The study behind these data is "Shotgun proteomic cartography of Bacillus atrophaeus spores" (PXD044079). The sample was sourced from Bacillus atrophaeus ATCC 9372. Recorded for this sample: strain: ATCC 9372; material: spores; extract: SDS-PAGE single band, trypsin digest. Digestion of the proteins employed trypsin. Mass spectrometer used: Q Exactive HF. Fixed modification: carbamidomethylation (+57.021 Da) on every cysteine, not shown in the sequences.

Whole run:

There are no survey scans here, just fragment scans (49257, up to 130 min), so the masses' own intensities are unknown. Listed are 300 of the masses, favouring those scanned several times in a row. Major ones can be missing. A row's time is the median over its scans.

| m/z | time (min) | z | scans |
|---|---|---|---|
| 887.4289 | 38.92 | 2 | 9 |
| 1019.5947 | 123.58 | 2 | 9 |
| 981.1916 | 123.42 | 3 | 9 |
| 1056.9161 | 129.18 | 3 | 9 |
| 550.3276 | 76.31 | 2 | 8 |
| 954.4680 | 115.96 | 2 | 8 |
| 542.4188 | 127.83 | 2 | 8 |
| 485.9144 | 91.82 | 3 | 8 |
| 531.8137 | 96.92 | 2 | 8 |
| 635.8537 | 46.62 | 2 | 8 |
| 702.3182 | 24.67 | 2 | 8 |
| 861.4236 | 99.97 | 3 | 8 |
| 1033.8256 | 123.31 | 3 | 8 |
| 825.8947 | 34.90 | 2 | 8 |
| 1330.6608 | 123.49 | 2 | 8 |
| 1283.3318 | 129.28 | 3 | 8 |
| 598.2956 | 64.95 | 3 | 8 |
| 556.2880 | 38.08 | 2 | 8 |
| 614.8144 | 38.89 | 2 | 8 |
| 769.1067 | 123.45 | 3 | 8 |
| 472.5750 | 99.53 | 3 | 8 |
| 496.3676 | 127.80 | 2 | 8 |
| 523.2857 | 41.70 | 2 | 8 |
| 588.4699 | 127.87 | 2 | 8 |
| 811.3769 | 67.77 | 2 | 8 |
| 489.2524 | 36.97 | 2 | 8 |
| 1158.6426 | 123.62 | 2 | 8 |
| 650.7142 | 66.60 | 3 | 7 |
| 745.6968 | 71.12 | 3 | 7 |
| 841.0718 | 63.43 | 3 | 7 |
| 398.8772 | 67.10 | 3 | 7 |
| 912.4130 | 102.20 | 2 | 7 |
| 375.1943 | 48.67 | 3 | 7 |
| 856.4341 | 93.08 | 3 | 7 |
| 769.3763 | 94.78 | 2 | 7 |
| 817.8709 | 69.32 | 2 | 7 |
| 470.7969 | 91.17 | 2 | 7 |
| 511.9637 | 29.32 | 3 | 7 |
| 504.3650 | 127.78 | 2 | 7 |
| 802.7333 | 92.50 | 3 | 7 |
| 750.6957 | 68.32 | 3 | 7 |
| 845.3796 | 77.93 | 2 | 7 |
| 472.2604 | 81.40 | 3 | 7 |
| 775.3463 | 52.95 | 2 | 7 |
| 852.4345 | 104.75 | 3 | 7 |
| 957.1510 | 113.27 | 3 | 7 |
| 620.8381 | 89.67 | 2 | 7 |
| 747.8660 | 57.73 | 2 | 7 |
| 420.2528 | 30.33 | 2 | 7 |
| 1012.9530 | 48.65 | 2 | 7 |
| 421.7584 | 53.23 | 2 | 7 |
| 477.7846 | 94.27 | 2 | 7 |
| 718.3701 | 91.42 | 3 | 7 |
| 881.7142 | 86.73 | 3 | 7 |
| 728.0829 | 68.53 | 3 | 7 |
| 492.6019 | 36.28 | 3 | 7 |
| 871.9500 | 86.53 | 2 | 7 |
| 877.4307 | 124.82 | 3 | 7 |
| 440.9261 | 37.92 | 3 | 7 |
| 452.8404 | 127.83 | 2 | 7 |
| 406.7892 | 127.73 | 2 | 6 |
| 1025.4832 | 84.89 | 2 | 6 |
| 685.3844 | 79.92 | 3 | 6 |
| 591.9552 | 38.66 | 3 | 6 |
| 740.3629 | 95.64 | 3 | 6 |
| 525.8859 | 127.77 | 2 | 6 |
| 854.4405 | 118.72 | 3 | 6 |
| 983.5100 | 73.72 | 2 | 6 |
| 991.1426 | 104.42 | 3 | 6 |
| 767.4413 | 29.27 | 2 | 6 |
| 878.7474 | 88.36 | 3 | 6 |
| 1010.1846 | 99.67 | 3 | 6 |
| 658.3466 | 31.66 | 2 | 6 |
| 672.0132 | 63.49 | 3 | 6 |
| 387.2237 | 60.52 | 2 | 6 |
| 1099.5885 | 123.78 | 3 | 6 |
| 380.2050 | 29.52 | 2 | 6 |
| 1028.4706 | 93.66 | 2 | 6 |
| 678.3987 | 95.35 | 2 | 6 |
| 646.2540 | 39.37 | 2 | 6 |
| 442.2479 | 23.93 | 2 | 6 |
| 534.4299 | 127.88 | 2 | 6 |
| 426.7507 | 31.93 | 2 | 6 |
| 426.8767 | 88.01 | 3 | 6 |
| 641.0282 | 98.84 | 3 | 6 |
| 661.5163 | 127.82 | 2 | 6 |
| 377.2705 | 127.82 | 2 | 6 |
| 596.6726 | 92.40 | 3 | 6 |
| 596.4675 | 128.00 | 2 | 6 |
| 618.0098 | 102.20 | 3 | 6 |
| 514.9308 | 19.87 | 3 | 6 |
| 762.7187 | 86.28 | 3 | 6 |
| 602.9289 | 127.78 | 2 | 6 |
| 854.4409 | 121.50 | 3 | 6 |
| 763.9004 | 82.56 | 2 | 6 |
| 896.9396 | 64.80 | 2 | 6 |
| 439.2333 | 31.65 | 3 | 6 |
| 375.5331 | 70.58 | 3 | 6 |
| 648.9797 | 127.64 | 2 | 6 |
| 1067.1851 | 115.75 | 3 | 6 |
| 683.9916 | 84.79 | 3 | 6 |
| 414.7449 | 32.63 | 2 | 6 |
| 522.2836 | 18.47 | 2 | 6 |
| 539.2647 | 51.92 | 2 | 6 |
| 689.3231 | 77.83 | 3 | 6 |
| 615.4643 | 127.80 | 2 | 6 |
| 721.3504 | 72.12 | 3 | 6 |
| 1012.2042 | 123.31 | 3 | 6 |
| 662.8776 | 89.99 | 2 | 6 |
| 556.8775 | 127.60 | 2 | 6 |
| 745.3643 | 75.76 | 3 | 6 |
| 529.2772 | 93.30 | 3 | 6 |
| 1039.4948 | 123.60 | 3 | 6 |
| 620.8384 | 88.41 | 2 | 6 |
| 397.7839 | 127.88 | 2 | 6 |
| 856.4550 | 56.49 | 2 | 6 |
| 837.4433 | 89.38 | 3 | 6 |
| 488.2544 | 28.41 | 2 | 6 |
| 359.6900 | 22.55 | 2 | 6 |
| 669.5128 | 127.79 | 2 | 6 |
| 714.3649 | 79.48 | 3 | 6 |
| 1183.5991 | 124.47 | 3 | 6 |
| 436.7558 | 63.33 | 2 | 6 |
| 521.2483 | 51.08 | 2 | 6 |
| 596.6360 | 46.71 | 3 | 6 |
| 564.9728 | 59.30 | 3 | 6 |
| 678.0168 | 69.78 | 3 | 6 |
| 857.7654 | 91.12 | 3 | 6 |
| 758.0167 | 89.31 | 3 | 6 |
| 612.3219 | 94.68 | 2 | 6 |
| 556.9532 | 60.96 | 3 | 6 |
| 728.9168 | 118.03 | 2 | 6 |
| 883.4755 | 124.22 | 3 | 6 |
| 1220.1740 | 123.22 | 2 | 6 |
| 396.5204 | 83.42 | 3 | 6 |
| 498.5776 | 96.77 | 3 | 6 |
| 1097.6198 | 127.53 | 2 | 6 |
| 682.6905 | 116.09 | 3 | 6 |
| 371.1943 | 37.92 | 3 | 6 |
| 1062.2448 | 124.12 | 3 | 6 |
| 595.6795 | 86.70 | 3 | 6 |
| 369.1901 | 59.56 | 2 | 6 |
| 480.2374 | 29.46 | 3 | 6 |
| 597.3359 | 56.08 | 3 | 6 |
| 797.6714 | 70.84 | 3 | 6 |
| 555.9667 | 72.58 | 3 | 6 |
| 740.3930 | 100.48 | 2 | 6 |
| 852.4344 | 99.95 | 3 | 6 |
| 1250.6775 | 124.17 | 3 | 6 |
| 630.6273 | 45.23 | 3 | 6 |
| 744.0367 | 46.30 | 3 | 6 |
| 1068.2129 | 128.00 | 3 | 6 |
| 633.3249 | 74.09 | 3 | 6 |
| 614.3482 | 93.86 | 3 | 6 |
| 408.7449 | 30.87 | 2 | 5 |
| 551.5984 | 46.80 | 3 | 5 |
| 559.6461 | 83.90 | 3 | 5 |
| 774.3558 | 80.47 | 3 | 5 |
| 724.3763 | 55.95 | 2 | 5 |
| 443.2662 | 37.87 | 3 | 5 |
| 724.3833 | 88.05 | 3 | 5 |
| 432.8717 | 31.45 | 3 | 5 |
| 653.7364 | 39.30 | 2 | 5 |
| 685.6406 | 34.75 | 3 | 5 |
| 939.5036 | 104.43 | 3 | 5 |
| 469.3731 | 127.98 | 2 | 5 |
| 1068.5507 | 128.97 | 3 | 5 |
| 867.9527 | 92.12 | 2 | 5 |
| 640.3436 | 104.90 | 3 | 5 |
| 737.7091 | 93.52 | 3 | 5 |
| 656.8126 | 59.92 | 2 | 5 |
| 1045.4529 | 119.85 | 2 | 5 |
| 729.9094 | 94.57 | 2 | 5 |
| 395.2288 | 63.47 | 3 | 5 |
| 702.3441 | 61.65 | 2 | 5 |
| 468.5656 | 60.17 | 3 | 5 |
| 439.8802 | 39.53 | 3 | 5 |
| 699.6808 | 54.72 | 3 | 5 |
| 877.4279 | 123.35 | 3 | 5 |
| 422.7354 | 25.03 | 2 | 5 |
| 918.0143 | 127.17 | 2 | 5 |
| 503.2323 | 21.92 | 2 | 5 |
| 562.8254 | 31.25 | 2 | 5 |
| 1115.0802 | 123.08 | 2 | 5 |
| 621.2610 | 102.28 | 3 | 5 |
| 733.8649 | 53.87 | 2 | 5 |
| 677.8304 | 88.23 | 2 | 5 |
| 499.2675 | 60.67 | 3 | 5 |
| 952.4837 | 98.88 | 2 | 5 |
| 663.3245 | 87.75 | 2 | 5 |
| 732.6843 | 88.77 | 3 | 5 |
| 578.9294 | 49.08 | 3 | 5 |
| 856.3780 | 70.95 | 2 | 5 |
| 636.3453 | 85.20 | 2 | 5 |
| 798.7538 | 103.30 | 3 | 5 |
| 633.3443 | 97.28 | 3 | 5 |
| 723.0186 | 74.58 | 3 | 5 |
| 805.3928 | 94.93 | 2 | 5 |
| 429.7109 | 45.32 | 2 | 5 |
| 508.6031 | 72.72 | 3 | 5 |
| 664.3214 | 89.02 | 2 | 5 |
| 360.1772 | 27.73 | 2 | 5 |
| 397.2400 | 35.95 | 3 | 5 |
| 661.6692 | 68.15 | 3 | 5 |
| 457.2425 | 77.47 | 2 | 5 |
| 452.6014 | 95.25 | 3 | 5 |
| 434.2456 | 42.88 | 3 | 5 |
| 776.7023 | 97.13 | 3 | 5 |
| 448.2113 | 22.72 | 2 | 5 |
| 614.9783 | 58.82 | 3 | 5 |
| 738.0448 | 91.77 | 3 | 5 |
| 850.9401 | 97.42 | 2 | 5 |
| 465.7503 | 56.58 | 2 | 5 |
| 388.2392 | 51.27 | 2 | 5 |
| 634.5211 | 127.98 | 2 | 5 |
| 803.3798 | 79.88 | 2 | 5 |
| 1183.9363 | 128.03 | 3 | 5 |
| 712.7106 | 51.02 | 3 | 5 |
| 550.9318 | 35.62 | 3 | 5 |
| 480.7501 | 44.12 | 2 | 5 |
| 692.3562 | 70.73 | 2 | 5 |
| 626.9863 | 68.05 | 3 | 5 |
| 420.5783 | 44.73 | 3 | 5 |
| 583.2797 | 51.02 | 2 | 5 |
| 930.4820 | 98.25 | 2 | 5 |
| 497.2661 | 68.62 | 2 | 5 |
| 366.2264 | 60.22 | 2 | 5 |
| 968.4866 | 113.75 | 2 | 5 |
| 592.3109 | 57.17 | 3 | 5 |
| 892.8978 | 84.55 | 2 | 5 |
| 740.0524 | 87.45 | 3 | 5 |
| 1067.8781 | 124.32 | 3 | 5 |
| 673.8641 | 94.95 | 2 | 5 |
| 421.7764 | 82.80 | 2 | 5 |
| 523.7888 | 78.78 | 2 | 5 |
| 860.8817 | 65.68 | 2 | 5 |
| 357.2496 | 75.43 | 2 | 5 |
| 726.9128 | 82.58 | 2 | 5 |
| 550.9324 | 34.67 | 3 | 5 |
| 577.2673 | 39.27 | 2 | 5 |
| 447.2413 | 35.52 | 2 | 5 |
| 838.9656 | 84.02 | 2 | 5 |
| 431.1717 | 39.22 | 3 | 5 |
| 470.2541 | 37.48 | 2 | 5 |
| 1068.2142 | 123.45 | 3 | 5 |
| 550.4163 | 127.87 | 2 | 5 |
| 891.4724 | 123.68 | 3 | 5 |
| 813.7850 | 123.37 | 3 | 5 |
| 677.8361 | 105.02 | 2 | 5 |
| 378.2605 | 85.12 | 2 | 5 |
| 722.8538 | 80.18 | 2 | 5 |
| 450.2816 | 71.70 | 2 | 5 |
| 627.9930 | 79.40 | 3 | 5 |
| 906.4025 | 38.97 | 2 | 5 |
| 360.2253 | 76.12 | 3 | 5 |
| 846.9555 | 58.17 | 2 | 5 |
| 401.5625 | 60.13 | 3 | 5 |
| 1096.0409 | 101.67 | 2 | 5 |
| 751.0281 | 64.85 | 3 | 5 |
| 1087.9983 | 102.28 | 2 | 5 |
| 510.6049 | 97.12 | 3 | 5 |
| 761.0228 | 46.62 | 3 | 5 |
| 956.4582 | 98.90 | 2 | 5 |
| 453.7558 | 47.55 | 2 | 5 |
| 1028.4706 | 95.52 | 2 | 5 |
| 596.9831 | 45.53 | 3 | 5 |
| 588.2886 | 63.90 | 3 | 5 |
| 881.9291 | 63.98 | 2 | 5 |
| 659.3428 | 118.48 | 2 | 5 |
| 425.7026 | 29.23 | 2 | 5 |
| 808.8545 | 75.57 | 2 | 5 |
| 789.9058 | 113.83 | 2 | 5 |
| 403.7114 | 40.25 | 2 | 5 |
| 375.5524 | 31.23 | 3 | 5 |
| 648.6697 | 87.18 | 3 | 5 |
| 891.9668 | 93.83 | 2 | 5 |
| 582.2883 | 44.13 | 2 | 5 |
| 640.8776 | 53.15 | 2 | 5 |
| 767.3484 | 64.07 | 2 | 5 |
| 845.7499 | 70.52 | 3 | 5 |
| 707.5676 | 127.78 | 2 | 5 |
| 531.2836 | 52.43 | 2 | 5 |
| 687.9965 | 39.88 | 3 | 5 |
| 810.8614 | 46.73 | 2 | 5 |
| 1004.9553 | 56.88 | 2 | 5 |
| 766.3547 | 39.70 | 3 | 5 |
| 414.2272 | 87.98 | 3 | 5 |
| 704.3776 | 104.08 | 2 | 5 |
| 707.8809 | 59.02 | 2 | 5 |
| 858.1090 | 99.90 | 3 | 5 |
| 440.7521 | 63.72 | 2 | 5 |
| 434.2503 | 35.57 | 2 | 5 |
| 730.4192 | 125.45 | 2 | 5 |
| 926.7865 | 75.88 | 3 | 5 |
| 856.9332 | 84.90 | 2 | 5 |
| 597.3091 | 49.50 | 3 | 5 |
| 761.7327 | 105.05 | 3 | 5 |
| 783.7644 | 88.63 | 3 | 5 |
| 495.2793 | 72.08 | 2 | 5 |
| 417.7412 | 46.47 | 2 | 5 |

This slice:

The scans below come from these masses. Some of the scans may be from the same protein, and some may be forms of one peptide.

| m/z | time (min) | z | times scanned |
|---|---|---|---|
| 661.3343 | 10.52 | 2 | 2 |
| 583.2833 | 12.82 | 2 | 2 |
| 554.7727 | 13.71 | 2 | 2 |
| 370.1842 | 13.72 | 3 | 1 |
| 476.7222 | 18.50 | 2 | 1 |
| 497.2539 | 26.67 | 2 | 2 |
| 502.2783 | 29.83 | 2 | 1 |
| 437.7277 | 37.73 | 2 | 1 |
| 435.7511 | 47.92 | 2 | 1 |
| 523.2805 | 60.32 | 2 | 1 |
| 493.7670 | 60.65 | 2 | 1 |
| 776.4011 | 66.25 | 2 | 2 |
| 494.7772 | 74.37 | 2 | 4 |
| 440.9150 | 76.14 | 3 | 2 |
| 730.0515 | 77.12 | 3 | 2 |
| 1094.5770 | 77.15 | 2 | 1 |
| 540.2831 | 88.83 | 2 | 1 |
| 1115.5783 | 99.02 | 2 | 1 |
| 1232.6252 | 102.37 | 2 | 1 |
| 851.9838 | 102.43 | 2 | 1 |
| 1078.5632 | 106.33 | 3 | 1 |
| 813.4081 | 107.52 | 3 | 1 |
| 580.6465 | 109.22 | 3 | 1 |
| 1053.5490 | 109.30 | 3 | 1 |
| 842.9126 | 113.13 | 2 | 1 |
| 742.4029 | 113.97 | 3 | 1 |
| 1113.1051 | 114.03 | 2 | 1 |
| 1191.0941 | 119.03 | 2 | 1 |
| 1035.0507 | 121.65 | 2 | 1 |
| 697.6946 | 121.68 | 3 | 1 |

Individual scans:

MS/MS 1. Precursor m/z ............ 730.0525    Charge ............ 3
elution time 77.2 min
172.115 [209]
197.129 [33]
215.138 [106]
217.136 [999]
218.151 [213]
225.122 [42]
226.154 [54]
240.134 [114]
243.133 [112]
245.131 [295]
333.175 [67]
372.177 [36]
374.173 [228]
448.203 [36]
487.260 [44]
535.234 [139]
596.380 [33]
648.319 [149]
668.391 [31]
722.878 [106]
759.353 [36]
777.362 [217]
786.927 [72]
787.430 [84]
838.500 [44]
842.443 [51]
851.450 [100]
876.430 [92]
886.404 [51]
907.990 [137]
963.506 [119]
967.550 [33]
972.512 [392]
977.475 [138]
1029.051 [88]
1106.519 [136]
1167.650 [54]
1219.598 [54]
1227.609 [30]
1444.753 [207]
Sequences that fit:
1. MIEIEKPKIETVEISDDAK, 99%
Annotation: 217.136: a2, 972.512: y17++, 245.131: b2, 374.173: b3, 777.362: y7, 218.151: y2, 1444.753: y13, 648.319: y6, 535.234: y5, 977.475: y9, 907.990: y16++, 1106.519: y10, 963.506: y17-H2O++, 243.133: int IE, 215.138: int IE-CO, 722.878: y13++, 851.450: y15++, 876.430: y8, 1029.051: y18++, 787.430: y14++ isotope, 786.927: y14++, 333.175: y3, 226.154: int KP, 1219.598: y11, 842.443: y15-H2O++, 487.260: b4, 225.122: int IE-H2O, 759.353: y7-H2O, 448.203: y4, 372.177: int EIE

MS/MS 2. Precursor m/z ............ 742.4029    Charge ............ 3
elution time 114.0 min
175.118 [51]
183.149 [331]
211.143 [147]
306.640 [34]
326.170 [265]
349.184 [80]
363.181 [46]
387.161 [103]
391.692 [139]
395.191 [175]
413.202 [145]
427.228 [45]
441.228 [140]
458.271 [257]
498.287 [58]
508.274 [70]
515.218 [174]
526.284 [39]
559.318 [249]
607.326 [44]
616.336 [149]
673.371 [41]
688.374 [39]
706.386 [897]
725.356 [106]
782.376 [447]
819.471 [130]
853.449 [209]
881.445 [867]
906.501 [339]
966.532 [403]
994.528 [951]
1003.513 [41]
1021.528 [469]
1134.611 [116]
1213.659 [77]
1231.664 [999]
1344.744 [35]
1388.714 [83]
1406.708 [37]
Sequences that fit:
1. RDDQPIGVIPIDSIFTPVSR, 99%
Annotation: 1231.664: y11, 994.528: b9, 706.386: y6, 881.445: b8, 1021.528: y9, 782.376: b7, 966.532: a9, 906.501: y8, 183.149: int PI-CO, 326.170: int PID, 458.271: y4, 559.318: y5, 853.449: a8, 515.218: b4, 616.336: y11++, 211.143: int PI, 413.202: int PIDS, 441.228: b8++, 391.692: b7++, 819.471: y7, 1134.611: y10, 725.356: b6, 387.161: b3, 1388.714: b13-H2O, 1213.659: y11-H2O, 175.118: y1, 363.181: b6++, 607.326: y11-H2O++, 1003.513: y9-H2O, 526.284: int PIDSI, 688.374: y6-H2O, 1344.744: y12, 306.640: b5++

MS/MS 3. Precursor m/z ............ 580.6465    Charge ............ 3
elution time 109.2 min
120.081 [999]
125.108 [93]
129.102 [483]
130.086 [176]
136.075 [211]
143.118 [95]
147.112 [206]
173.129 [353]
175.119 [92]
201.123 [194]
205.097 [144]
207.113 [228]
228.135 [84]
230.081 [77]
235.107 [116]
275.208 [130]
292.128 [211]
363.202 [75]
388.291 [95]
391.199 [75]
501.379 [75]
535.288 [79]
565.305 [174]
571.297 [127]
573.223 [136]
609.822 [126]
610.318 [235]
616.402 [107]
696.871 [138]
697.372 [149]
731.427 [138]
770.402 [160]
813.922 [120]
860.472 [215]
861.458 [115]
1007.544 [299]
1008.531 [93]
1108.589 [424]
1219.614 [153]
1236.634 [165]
Sequences that fit:
1. LSFGVQTFEDDLLKK, 99%
Annotation: 120.081: Imm-F, 129.102: y1-H2O, 1108.589: y9, 173.129: a2, 1007.544: y8, 610.318: y10-NH3++, 207.113: int SF-CO, 860.472: y7, 292.128: int SFG, 147.112: y1, 201.123: b2, 130.086: y1-NH3, 1236.634: y10, 770.402: y13++, 1219.614: y10-NH3, 697.372: y12++ isotope, 205.097: int FG, 696.871: y12++, 731.427: y6, 275.208: y2, 609.822: y10-H2O++, 813.922: y14++, 235.107: int SF, 616.402: y5, 388.291: y3, 228.135: int VQ, 391.199: int SFGV, 501.379: y4

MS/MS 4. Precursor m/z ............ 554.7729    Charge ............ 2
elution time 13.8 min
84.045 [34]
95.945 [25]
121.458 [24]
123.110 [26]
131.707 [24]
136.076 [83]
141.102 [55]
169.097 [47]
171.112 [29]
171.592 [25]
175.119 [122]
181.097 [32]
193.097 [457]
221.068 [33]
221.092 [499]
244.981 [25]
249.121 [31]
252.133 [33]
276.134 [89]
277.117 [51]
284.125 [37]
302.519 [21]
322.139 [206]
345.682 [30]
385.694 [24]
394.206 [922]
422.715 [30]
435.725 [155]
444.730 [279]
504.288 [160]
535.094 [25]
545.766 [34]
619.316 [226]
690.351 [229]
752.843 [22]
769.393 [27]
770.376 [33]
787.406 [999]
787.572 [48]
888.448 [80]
Sequences that fit:
1. GYTPADSNKR, 99%
Annotation: 787.406: y7, 394.206: y7++, 221.092: b2, 193.097: a2, 444.730: y8++, 690.351: y6, 619.316: y5, 322.139: b3, 504.288: y4, 435.725: y8-H2O++, 175.119: y1, 136.076: Imm-Y, 888.448: y8, 141.102: int PA-CO, 169.097: int PA, 284.125: int PAD, 545.766: p-H2O++, 770.376: y7-NH3, 345.682: y6++, 769.393: y7-H2O, 385.694: y7-NH3++

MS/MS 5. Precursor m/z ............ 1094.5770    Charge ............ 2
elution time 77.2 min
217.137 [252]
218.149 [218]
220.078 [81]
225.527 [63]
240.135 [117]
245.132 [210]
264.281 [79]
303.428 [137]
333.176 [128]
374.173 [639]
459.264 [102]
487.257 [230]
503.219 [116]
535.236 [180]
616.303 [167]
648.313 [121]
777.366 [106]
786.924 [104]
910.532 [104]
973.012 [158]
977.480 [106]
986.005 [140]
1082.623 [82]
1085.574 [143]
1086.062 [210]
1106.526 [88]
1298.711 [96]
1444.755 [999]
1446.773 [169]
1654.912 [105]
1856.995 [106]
The same neutral mass as scan 1, in a different charge state and at about the same time. Recurring here: that scan's y3, y5, y6, y7, y9, y10, y13 and y14++.
Sequences that fit:
1. MIEIEKPKIETVEISDDAK, 99%
Annotation: 1444.755: y13, 374.173: b3, 217.137: a2, 487.257: b4, 218.149: y2, 245.132: b2, 1086.062: p-NH3++, 535.236: y5, 616.303: b5, 1085.574: p-H2O++, 986.005: b17++, 333.176: y3, 648.313: y6, 777.366: y7, 977.480: y9, 786.924: y14++, 459.264: a4, 1106.526: y10, 1082.623: b9

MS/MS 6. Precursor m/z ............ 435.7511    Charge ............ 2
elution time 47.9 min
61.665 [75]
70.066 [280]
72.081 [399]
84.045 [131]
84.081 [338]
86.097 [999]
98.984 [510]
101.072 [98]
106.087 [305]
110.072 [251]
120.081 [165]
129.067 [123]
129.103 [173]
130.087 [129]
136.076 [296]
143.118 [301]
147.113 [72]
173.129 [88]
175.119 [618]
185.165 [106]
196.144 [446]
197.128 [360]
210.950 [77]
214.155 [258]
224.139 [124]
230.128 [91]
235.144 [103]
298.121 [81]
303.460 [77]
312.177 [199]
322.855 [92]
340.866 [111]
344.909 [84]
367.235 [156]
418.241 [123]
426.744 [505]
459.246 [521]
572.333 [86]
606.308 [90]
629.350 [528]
Sequences that fit:
1. QLGIFHR, 99%
Annotation: 86.097: Imm-L/I, 175.119: y1, 629.350: y5, 459.246: y3, 426.744: p-H2O++, 214.155: a2, 110.072: Imm-H, 312.177: y2, 120.081: Imm-F, 84.045: Imm-Q-NH3, 224.139: b2-H2O, 101.072: a1, 572.333: y4

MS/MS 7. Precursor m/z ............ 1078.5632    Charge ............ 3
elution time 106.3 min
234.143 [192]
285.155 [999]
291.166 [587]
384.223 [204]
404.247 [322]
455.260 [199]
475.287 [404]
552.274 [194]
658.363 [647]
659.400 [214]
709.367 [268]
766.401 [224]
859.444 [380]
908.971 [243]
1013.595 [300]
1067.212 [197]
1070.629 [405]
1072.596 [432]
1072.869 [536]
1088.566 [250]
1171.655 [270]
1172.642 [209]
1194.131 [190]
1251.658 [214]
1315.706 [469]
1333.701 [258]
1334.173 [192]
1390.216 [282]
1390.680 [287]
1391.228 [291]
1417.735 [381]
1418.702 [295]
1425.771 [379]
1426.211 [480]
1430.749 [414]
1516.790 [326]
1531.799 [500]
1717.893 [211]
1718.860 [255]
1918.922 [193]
Sequences that fit:
1. VGQVANYDKLTLDVWTDGSTGPKEAIALGSK, 99%
Annotation: 285.155: b3, 658.363: y14++, 291.166: y3, 1072.869: p-NH3+++, 1531.799: y16, 1315.706: y14, 1430.749: y15, 1070.629: y11, 475.287: y5, 1417.735: b13, 859.444: y17++, 1516.790: b14, 404.247: y4, 1013.595: y10, 1390.216: y26++, 1171.655: y12, 709.367: b13++, 1088.566: b10, 908.971: y18++, 766.401: y16++, 659.400: y7, 1251.658: y24++, 1717.893: y17, 384.223: b4, 455.260: b5, 552.274: b6-NH3, 1918.922: b17, 234.143: y2, 1194.131: y23++

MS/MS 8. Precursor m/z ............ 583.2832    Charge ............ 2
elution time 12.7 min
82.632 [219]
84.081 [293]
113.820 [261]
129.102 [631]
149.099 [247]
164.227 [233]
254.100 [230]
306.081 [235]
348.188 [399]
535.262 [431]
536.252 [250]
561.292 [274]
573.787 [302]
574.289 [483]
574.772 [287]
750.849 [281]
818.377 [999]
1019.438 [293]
Sequences that fit:
1. GRGYTPADSNK, 90%
Annotation: 818.377: b8, 129.102: y1-H2O, 574.289: p-H2O++, 535.262: b5, 348.188: y3, 84.081: Imm-K-NH3, 1019.438: b10, 574.772: p-NH3++

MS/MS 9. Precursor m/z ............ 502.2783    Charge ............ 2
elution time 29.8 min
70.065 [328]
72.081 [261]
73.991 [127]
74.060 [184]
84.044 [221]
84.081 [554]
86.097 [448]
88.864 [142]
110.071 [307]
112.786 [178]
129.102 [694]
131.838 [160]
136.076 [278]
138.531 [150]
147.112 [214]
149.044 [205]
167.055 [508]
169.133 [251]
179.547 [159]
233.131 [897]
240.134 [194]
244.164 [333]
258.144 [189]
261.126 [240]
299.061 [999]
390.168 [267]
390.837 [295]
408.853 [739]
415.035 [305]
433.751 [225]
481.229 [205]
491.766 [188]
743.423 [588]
Sequences that fit:
1. M[+15.9949]IEIEKPK, 99%
Annotation: 233.131: a2, 129.102: y1-H2O, 743.423: y6, 84.081: Imm-K-NH3, 86.097: Imm-L/I, 244.164: y2, 70.065: Imm-P, 390.168: b3, 261.126: b2, 84.044: Imm-E-H2O, 147.112: y1

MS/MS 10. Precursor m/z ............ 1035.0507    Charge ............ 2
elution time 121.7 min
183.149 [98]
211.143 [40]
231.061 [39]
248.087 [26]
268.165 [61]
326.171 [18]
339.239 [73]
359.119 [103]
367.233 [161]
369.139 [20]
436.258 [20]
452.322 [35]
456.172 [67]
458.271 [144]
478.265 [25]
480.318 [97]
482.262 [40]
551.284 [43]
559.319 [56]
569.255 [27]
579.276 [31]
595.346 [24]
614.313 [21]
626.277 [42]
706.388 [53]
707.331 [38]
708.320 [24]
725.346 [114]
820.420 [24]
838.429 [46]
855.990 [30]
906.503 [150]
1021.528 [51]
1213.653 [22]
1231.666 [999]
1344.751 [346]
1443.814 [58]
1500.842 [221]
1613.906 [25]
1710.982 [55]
Relative to scan 2, the neutral mass is about 156.10 Da lighter. The peaks in common include that scan's y4, y5, y6, y8, y9, y11 and y12. Shifted by that mass: that scan's b3 to 231.061 (b2 here), b4 to 359.119 (b3 here), b6 to 569.255 (b5 here), b7 to 626.277 (b6 here), b8 to 725.346 (b7 here).
Sequences that fit:
1. DDQPIGVIPIDSIFTPVSR, 99%
Annotation: 1231.666: y11, 1344.751: y12, 1500.842: y14, 367.233: int PIGV, 906.503: y8, 458.271: y4, 725.346: b7, 359.119: b3, 183.149: int PI-CO, 480.318: int PIGVI, 456.172: b4, 268.165: int PIG, 1443.814: y13, 559.319: y5, 1710.982: y16, 706.388: y6, 1021.528: y9, 838.429: b8, 626.277: b6, 211.143: int PI, 231.061: b2, 707.331: b7-H2O, 855.990: y16++, 569.255: b5, 708.320: b7-NH3, 820.420: b8-H2O, 1213.653: y11-H2O, 326.171: int PID

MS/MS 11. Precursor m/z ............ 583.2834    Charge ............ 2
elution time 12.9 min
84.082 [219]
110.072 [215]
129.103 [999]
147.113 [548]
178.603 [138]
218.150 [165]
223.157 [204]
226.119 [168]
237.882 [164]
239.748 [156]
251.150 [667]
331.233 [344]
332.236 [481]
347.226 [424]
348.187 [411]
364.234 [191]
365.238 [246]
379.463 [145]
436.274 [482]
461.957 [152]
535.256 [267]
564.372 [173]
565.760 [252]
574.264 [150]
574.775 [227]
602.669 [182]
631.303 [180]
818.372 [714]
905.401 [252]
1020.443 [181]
The same precursor as scan 8 and at about the same time. The peaks in common include scan 8's b5, b8 and y3.
Sequences that fit:
1. GRGYTPADSNK, 90%
Annotation: 129.103: y1-H2O, 818.372: b8, 147.113: y1, 348.187: y3, 535.256: b5, 905.401: b9, 574.775: p-NH3++, 84.082: Imm-K-NH3, 631.303: y6, 574.264: p-H2O++

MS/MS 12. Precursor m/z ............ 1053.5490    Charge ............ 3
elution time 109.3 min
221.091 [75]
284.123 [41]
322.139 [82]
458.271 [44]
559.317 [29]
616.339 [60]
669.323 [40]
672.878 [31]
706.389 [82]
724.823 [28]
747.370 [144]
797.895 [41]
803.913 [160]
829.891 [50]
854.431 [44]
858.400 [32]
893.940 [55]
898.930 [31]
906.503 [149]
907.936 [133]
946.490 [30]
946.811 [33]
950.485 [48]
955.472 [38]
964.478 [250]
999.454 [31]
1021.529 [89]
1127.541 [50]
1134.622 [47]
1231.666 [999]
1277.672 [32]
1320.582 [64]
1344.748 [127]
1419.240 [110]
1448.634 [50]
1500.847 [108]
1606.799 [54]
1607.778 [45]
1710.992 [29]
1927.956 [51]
Relative to scan 2, the neutral mass is about 933.44 Da heavier. Recurring here: scan 2's y5, y6, y8, y9, y10, y11, y11++ and y12. Moved by the same mass, divided by the ion's charge: scan 2's b3 to 1320.582 (b12 here), b4 to 1448.634 (b13 here), b6++ to 829.891 (b15++ here), b7++ to 858.400 (b16++ here), b8++ to 907.936 (b17++ here).
Sequences that fit:
1. GYTPADSNKRDDQPIGVIPIDSIFTPVSR, 90%
Annotation: 1231.666: y11, 964.478: b18++, 906.503: y8, 907.936: b17++, 1344.748: y12, 1419.240: y26++, 1500.847: y14, 1021.529: y9, 706.389: y6, 322.139: b3, 221.091: b2, 1320.582: b12, 616.339: y11++, 1927.956: b18, 829.891: b15++, 1448.634: b13, 1134.622: y10, 458.271: y4, 284.123: int PAD, 955.472: b18-H2O++, 1277.672: y23++, 858.400: b16++, 898.930: b17-H2O++, 672.878: y12++, 946.490: y26+++, 559.317: y5, 1710.992: y16, 724.823: b13++

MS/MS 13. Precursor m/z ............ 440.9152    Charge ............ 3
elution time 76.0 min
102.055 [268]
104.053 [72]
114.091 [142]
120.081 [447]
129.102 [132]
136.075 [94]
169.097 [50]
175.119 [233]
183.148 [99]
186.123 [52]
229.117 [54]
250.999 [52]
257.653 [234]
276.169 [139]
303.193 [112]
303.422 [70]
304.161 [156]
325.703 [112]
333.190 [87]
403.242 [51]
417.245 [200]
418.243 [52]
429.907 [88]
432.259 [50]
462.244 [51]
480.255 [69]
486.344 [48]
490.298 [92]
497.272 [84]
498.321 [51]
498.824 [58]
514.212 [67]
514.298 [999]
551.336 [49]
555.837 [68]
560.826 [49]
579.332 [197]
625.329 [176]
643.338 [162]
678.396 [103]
Sequences that fit:
1. FGKFVVEPLER, 99%
Annotation: 514.298: y4, 120.081: Imm-F, 102.055: Imm-E, 257.653: y4++, 175.119: y1, 417.245: y3, 579.332: b5, 625.329: y5-H2O, 643.338: y5, 304.161: y2, 276.169: int KF, 678.396: b6, 333.190: b3, 497.272: y4-NH3, 480.255: b4, 229.117: int VE, 186.123: int GK, 462.244: b4-H2O, 432.259: int GKFV, 551.336: a5

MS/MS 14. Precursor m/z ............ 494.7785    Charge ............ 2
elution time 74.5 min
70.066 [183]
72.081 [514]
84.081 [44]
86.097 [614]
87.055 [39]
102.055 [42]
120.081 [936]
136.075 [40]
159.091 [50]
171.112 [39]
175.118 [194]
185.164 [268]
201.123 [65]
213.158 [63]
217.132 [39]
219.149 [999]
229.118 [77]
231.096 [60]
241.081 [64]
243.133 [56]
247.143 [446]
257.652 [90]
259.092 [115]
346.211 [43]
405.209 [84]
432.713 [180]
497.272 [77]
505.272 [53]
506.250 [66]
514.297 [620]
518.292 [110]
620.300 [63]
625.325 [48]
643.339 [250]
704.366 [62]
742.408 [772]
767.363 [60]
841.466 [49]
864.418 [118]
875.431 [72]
Compared with scan 13, this peptide measures about 332.18 Da lighter. The peaks in common include that scan's y1, y4, y4++ and y5. Moved by the same mass: that scan's b5 to 247.143 (b2 here), b6 to 346.211 (b3 here).
Sequences that fit:
1. FVVEPLER, 99%
Annotation: 219.149: a2, 120.081: Imm-F, 742.408: y6, 514.297: y4, 86.097: Imm-L/I, 72.081: Imm-V, 247.143: b2, 643.339: y5, 175.118: y1, 70.066: Imm-P, 257.652: y4++, 229.118: int VE, 497.272: y4-NH3, 201.123: int VE-CO, 243.133: int LE, 625.325: y5-H2O, 346.211: b3, 102.055: Imm-E
Probably co-isolated: LGNWLTER/2 at m/z 494.76, with 171.112: b2, 405.209: y3, 518.292: y4, 704.366: y5, 875.431: y7

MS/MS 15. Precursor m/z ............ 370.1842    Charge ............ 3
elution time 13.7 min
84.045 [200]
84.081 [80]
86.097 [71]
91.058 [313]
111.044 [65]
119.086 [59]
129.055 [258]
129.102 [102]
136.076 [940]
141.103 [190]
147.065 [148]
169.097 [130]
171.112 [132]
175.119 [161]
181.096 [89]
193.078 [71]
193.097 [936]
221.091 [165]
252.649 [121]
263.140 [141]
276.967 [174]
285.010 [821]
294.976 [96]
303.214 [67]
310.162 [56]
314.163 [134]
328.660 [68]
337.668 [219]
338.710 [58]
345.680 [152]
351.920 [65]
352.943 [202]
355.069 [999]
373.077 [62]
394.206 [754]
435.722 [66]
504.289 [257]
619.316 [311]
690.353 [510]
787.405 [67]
The same neutral mass as scan 4, in a different charge state and at about the same time. Shared peaks include scan 4's b2, y1, y4, y5, y6, y6++, y7 and y7++.
Sequences that fit:
1. GYTPADSNKR, 99%
Annotation: 136.076: Imm-Y, 193.097: a2, 394.206: y7++, 690.353: y6, 619.316: y5, 504.289: y4, 141.103: int PA-CO, 221.091: b2, 175.119: y1, 345.680: y6++, 263.140: y7+++, 169.097: int PA, 252.649: y4++, 84.081: Imm-K-NH3, 303.214: y2, 787.405: y7, 435.722: y8-H2O++, 310.162: y5++

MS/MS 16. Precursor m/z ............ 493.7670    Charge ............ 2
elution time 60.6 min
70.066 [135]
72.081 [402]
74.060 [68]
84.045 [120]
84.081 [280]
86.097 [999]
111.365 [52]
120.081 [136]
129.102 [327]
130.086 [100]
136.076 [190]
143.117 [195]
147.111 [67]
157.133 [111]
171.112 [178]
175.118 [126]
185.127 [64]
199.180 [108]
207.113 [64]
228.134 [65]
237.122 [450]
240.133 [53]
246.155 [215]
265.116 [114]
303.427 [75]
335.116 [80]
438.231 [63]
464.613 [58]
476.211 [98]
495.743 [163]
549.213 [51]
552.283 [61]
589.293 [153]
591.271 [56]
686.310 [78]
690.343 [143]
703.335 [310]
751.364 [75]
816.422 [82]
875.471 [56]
Sequences that fit:
1. VAINLDDAR, 99%
Annotation: 86.097: Imm-L/I, 72.081: Imm-V, 703.335: y6, 246.155: y2, 143.117: a2, 171.112: b2, 589.293: y5, 175.118: y1, 157.133: int AI-CO, 476.211: y4, 816.422: y7, 686.310: y6-NH3, 228.134: int IN, 185.127: int AI

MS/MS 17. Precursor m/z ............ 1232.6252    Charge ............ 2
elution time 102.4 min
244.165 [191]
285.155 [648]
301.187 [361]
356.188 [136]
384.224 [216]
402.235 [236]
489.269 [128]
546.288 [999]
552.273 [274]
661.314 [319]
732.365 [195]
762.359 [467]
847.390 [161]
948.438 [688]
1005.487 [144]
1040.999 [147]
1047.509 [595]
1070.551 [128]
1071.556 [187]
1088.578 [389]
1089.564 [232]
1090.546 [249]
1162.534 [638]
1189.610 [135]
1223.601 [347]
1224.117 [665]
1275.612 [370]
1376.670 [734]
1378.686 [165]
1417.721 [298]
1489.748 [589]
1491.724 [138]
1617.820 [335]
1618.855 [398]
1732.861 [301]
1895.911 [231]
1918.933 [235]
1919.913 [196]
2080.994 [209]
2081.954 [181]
Relative to scan 7, this peptide measures about 769.43 Da lighter. Recurring here: scan 7's b3, b4, b10, b13 and b17. Moved by the same mass, divided by the ion's charge: scan 7's y10 to 244.165 (y2 here), y15 to 661.314 (y7 here), y16 to 762.359 (y8 here), y26++ to 1005.487 (y18++ here).
Sequences that fit:
1. VGQVANYDKLTLDVWTDGSTGPK, 99%
Annotation: 546.288: y6, 1376.670: y13, 948.438: y9, 1224.117: p-NH3++, 285.155: b3, 1162.534: y11, 1047.509: y10, 1489.748: y14, 762.359: y8, 1088.578: b10, 1275.612: y12, 301.187: y3, 1223.601: p-H2O++, 1617.820: y15, 661.314: y7, 1732.861: y16, 1417.721: b13, 552.273: b6-NH3, 1090.546: y20++, 402.235: y4, 1918.933: b17, 1895.911: y17, 384.224: b4, 2080.994: y19, 732.365: b7, 244.165: y2, 1071.556: b10-NH3, 847.390: b8, 1040.999: y19++, 1005.487: y18++, 1189.610: b11, 489.269: y5, 1070.551: b10-H2O

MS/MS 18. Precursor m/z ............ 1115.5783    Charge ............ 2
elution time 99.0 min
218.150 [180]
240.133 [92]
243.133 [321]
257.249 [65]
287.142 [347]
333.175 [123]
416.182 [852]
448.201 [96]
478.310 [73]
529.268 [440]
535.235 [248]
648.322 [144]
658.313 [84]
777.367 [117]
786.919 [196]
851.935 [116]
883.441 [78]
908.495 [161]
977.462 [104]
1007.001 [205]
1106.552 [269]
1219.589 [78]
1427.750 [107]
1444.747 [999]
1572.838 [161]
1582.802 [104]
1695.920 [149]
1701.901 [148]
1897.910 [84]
Compared with scan 5, this peptide measures about 42.00 Da heavier. The peaks in common include that scan's y2, y3, y5, y6, y7, y9, y13 and y14++. Shifted by that mass, divided by the ion's charge: scan 5's b2 to 287.142, b3 to 416.182, b4 to 529.268, b5 to 658.313, b17++ to 1007.001.
Sequences that fit:
1. [+42.0106]-MIEIEKPKIETVEISDDAK, 99%
Annotation: 1444.747: y13, 416.182: b3, 529.268: b4, 287.142: b2, 243.133: int IE, 535.235: y5, 1007.001: b17++, 786.919: y14++, 218.150: y2, 1572.838: y14, 1695.920: b14, 1701.901: y15, 648.322: y6, 333.175: y3, 777.367: y7, 977.462: y9, 448.201: y4, 658.313: b5, 1219.589: y11

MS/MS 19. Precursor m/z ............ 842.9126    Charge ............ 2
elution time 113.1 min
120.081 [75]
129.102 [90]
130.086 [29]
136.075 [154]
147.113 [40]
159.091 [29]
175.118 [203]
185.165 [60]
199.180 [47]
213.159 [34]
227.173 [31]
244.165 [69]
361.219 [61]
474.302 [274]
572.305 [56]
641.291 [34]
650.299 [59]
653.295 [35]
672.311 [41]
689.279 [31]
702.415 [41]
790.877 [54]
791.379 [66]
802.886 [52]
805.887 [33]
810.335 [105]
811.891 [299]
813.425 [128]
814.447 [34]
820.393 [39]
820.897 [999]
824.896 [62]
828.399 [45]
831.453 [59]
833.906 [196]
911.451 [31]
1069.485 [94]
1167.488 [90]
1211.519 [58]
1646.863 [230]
Sequences that fit:
1. VLEMTIEELDLSVR plus a calcium ion in place of two protons (+37.947 Da), site not determined, 90%
Annotation: 474.302: y4, 175.118: y1, 833.906: p-H2O++, 361.219: y3, 185.165: a2, 831.453: y7, 1211.519: b10, 572.305: y5-NH3, 672.311: y11++, 702.415: y6, 213.159: b2

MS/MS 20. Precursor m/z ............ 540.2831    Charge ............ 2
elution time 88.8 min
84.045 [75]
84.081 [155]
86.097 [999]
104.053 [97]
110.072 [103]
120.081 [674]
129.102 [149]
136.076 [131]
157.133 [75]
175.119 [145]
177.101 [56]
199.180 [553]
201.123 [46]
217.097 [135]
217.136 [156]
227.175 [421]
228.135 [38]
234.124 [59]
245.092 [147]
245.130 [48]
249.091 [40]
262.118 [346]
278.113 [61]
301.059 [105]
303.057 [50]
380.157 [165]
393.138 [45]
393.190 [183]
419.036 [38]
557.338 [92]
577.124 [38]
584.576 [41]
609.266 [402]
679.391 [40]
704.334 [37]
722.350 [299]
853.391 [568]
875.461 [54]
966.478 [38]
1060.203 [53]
Sequences that fit:
1. LLMITDSMR, 99%
Annotation: 86.097: Imm-L/I, 853.391: y7, 199.180: a2, 227.175: b2, 609.266: y5, 722.350: y6, 393.190: y3, 217.136: int LM-CO, 175.119: y1, 104.053: Imm-M, 245.130: int LM, 966.478: y8, 704.334: y6-H2O

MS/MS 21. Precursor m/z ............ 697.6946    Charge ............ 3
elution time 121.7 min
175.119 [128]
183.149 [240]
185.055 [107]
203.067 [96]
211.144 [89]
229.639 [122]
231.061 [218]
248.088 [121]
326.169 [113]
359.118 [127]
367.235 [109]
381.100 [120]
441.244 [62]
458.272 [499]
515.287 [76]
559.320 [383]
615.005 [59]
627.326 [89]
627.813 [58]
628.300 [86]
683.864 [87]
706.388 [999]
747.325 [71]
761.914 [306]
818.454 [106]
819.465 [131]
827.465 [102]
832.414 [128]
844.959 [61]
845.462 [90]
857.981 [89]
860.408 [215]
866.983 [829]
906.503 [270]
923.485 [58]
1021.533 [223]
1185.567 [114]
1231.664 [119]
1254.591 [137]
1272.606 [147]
Sequences that fit: unknown

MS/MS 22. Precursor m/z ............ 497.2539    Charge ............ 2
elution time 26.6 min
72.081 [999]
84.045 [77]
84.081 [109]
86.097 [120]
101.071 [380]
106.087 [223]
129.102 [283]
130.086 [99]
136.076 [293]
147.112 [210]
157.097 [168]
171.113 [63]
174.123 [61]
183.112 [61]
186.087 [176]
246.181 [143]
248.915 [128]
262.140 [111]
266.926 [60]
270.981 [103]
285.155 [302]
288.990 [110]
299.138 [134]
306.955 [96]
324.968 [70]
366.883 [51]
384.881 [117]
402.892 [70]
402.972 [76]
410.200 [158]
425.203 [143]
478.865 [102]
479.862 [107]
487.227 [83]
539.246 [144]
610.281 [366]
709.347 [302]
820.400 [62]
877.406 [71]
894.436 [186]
Sequences that fit:
1. VGQVANYDK, 99%
Annotation: 72.081: Imm-V, 101.071: Imm-Q, 610.281: y5, 285.155: b3, 709.347: y6, 136.076: Imm-Y, 129.102: a2, 147.112: y1, 894.436: y8, 186.087: int GQ, 157.097: b2, 410.200: y7-H2O++, 539.246: y4, 425.203: y3, 262.140: y2, 84.081: Imm-K-NH3, 130.086: y1-NH3, 84.045: Imm-Q-NH3, 877.406: y8-NH3, 171.113: int VA

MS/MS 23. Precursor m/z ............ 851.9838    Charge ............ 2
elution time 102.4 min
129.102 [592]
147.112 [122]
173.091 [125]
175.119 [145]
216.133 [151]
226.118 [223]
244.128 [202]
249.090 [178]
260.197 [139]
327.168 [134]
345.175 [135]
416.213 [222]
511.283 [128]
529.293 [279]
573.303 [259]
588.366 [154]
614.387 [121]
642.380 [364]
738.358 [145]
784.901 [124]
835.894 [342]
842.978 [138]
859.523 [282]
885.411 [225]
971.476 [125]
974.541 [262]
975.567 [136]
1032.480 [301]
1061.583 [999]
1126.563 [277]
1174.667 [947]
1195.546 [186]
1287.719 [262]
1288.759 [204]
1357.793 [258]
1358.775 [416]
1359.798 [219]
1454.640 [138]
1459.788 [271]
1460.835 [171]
Sequences that fit:
1. DKTALLSDGTLAGSILK, 99%
Annotation: 1061.583: y11, 1174.667: y12, 129.102: y1-H2O, 1358.775: y14, 642.380: b6, 859.523: y9, 529.293: b5, 974.541: y10, 226.118: b2-H2O, 416.213: b4, 244.128: b2, 588.366: y6, 216.133: a2, 260.197: y2, 842.978: p-H2O++, 345.175: b3, 327.168: b3-H2O, 511.283: b5-H2O, 173.091: int TA, 147.112: y1, 614.387: a6

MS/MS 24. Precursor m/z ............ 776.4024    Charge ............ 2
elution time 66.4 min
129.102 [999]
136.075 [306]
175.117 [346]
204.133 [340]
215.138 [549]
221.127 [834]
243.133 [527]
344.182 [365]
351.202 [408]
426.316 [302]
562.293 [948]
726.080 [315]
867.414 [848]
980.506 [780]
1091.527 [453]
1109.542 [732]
Sequences that fit:
1. IETVEISDDAKFGK, 99%
Annotation: 129.102: y1-H2O, 867.414: y8, 980.506: y9, 1109.542: y10, 215.138: a2, 243.133: b2, 1091.527: y10-H2O, 351.202: y3, 344.182: b3, 204.133: y2

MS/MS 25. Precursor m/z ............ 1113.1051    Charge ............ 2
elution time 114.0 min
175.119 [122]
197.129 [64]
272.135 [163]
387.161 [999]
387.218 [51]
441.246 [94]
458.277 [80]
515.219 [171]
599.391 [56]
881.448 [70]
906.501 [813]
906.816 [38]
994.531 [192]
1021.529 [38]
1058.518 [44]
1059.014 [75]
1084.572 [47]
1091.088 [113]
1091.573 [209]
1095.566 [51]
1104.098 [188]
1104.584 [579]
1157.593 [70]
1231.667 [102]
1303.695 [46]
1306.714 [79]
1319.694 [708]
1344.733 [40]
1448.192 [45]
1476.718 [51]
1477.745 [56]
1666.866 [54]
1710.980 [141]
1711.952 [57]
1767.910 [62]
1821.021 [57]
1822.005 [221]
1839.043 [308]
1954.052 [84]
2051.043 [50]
The same neutral mass as scan 2, in a different charge state and at about the same time. Shared peaks include scan 2's b8, b9, y1, y4, y8, y9, y11 and y12.
Sequences that fit:
1. RDDQPIGVIPIDSIFTPVSR, 99%
Annotation: 387.161: b3, 906.501: y8, 1319.694: b12, 1104.584: p-NH3++, 1839.043: y17, 1822.005: y17-NH3, 1091.573: b10, 994.531: b9, 1104.098: p-H2O++, 515.219: b4, 272.135: b2, 1710.980: y16, 175.119: y1, 1231.667: y11, 441.246: y4-NH3, 1954.052: y18, 458.277: y4, 881.448: b8, 197.129: int PV, 1767.910: b16, 1821.021: y17-H2O, 1666.866: b15, 2051.043: b19, 1344.733: y12, 1021.529: y9

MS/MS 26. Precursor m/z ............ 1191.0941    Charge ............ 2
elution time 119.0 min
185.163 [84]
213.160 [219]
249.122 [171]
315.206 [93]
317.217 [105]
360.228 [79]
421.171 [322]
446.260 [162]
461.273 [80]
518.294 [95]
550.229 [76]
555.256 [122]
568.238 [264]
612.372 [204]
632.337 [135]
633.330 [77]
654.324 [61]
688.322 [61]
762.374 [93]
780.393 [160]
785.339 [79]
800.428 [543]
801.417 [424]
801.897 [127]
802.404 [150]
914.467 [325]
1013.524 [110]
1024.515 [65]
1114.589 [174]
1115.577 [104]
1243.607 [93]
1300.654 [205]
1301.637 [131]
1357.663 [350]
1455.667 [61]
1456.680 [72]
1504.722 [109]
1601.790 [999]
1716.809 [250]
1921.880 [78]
Sequences that fit:
1. VLFTGFDPFGGETVNPAWEAVK, 99%
Annotation: 1601.790: y15, 800.428: y7, 1357.663: y13, 914.467: y8, 421.171: int TGFD, 1716.809: y16, 213.160: b2, 1300.654: y12, 1114.589: y10, 249.122: int FT, 446.260: y4, 780.393: b7, 632.337: y5, 555.256: int PAWEA, 1013.524: y9, 1504.722: y14, 317.217: y3, 518.294: b5, 762.374: b7-H2O, 1243.607: y11, 185.163: a2, 461.273: b4, 360.228: b3, 1024.515: b9, 654.324: int PAWEAV

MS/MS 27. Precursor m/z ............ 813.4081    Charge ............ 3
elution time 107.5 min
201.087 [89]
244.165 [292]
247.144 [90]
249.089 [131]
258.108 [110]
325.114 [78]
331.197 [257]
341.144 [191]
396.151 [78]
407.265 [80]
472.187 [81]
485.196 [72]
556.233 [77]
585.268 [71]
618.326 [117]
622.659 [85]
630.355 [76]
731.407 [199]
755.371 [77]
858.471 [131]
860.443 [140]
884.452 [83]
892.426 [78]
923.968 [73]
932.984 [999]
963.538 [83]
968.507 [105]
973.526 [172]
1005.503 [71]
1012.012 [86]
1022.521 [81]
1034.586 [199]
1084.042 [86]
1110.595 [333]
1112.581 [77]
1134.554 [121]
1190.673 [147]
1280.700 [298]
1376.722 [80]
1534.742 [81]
Sequences that fit:
1. AAEGSSAPGADMIGIHLEGPFVSPK, 99%
Annotation: 932.984: y18++, 1110.595: y10, 1280.700: y12, 244.165: y2, 331.197: y3, 731.407: y7, 341.144: int PGAD, 973.526: y9, 860.443: y8, 258.108: int AEG, 968.507: y19++, 247.144: int FV, 201.087: int AE, 1012.012: y20++, 1084.042: y22++, 884.452: y17++, 472.187: int PGADM, 556.233: b7-H2O, 923.968: y18-H2O++, 485.196: b6-H2O, 585.268: int PGADMI

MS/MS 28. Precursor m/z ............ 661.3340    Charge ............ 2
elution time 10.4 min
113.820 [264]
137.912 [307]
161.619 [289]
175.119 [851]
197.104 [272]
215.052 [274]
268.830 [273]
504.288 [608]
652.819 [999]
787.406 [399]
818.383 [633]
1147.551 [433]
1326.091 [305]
Against scan 11, the neutral mass is about 156.10 Da heavier. Recurring here: that scan's b8. Moved by the same mass: scan 11's y3 to 504.288 (y4 here), y6 to 787.406 (y7 here).
Sequences that fit:
1. GRGYTPADSNKR, 90%
Annotation: 652.819: p-NH3++, 175.119: y1, 818.383: b8, 504.288: y4, 1147.551: b11, 787.406: y7, 197.104: b2-NH3

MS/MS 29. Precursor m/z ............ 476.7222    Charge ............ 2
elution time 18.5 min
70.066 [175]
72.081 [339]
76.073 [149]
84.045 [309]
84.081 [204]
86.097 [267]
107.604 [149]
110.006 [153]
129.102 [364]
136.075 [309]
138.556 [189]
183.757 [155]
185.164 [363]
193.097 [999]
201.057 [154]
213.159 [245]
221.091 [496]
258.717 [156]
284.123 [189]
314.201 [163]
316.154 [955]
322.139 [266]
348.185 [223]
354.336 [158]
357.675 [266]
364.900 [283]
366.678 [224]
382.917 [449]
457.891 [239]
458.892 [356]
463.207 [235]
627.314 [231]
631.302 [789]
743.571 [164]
Against scan 15, the neutral mass is about 156.10 Da lighter. Recurring here: scan 15's b2. Moved by the same mass, divided by the ion's charge: scan 15's y4 to 348.185 (y3 here), y7 to 631.302 (y6 here), y7++ to 316.154 (y6++ here).
Sequences that fit:
1. GYTPADSNK, 99%
Annotation: 193.097: a2, 316.154: y6++, 631.302: y6, 221.091: b2, 129.102: y1-H2O, 136.075: Imm-Y, 357.675: y7-H2O++, 322.139: b3, 366.678: y7++, 348.185: y3, 84.081: Imm-K-NH3, 284.123: int PAD, 70.066: Imm-P

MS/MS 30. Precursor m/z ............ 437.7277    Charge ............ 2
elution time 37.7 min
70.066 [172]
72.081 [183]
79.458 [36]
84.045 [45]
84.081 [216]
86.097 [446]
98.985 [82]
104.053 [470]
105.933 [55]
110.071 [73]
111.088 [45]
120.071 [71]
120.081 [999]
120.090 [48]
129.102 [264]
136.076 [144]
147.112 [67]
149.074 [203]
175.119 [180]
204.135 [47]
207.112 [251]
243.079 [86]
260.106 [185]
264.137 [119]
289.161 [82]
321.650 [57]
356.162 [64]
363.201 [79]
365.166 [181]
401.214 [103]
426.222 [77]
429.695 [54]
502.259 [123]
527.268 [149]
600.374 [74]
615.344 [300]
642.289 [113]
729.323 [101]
Sequences that fit:
1. MQITPER, 98%
Annotation: 104.053: Imm-M, 86.097: Imm-L/I, 615.344: y5, 260.106: b2, 175.119: y1, 70.066: Imm-P, 502.259: y4, 401.214: y3, 243.079: b2-NH3, 363.201: y6-H2O++, 356.162: b3-NH3, 84.045: Imm-E-H2O

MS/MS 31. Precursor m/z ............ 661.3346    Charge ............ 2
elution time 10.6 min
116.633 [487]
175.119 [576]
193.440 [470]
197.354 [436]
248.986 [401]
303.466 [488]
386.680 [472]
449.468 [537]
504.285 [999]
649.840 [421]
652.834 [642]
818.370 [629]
Same precursor as scan 28 and at about the same time. Shared peaks include that scan's b8, y1 and y4.
Sequences that fit:
1. GRGYTPADSNKR, 60%
Annotation: 504.285: y4, 818.370: b8, 175.119: y1

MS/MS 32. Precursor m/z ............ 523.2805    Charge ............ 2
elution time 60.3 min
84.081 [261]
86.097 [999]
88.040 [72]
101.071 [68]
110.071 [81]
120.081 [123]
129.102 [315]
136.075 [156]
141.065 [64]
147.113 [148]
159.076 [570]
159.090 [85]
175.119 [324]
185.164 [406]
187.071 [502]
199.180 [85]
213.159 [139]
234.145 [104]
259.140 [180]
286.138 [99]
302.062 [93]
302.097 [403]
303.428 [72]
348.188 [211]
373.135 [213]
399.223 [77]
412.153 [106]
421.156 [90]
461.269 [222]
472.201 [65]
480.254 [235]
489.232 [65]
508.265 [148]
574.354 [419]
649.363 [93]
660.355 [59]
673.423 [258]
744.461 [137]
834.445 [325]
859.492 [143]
Sequences that fit:
1. DADAVILNSK, 99%
Annotation: 86.097: Imm-L/I, 159.076: a2, 187.071: b2, 574.354: y5, 185.164: int VI-CO, 302.097: b3, 129.102: y1-H2O, 84.081: Imm-K-NH3, 673.423: y6, 461.269: y4, 373.135: b4, 348.188: y3, 147.113: y1, 859.492: y8, 213.159: int VI, 744.461: y7, 234.145: y2, 286.138: int DAV, 399.223: int DAVI, 88.040: a1, 472.201: b5

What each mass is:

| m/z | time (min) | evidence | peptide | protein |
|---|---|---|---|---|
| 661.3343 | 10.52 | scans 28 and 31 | GRGYTPADSNKR | rpoA |
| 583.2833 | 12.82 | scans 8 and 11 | GRGYTPADSNK | rpoA |
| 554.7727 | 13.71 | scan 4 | GYTPADSNKR | rpoA |
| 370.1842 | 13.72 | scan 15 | GYTPADSNKR | rpoA |
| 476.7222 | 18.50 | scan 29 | GYTPADSNK | rpoA |
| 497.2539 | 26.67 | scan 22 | VGQVANYDK | rpoA |
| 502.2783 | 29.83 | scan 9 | M[+15.9949]IEIEKPK | rpoA |
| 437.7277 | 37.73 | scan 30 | MQITPER | pcp |
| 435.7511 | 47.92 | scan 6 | QLGIFHR | N-acetylglucosamine-6-phosphate deacetylase (A0ABM5M1L3) |
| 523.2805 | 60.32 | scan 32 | DADAVILNSK | N-acetylglucosamine-6-phosphate deacetylase (A0ABM5M1L3) |
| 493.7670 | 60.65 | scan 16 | VAINLDDAR | pcp |
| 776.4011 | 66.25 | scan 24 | IETVEISDDAKFGK | rpoA |
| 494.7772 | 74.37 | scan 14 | FVVEPLER | rpoA |
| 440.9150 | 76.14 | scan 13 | FGKFVVEPLER | rpoA |
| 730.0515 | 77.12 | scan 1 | MIEIEKPKIETVEISDDAK | rpoA |
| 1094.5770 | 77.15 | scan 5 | MIEIEKPKIETVEISDDAK | rpoA |
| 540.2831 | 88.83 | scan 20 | LLMITDSMR | N-acetylglucosamine-6-phosphate deacetylase (A0ABM5M1L3) |
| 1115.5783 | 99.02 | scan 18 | [+42.0106]-MIEIEKPKIETVEISDDAK | rpoA |
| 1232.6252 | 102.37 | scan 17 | VGQVANYDKLTLDVWTDGSTGPK | rpoA |
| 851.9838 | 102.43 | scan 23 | DKTALLSDGTLAGSILK | N-acetylglucosamine-6-phosphate deacetylase (A0ABM5M1L3) |
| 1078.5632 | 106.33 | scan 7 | VGQVANYDKLTLDVWTDGSTGPKEAIALGSK | rpoA |
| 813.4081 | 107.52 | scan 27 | AAEGSSAPGADMIGIHLEGPFVSPK | N-acetylglucosamine-6-phosphate deacetylase (A0ABM5M1L3) |
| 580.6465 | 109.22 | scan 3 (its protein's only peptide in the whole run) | LSFGVQTFEDDLLKK | Heme chaperone HemW (A0ABN3ZDX4) (rests on one peptide) |
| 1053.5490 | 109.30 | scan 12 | GYTPADSNKRDDQPIGVIPIDSIFTPVSR | rpoA |
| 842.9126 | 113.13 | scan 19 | VLEMTIEELDLSVR plus a calcium ion in place of two protons (+37.947 Da), site not determined | rpoA |
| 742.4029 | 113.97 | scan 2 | RDDQPIGVIPIDSIFTPVSR | rpoA |
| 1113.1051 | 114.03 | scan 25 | RDDQPIGVIPIDSIFTPVSR | rpoA |
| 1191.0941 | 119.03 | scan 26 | VLFTGFDPFGGETVNPAWEAVK | pcp |
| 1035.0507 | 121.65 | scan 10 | DDQPIGVIPIDSIFTPVSR | rpoA |
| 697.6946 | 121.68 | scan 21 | no label | - |

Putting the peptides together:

- Scans 1, 2, 4, 5, 7, 8, 9, 10, 11, 12, 13, 14, 15, 17, 18, 19, 22, 24, 25, 28 and 29: 16 peptides of DNA-directed RNA polymerase subunit alpha (rpoA, A0ABM5M3N7). These scans cover residues 1-30, 145-175, 185-215 and 248-261 of its 314 residues. Scan 31 may belong here too.
- Scans 6, 20, 23, 27 and 32: 5 peptides of N-acetylglucosamine-6-phosphate deacetylase (BATR1942_15410, A0ABM5M1L3). These scans cover residues 119-143, 276-284, 304-320, 350-356 and 365-374 of its 395 residues.
- Scans 16, 26 and 30: 3 peptides of Pyrrolidone-carboxylate peptidase (pcp, A0ABM5M421). These scans cover residues 5-26 and 76-91 of its 215 residues.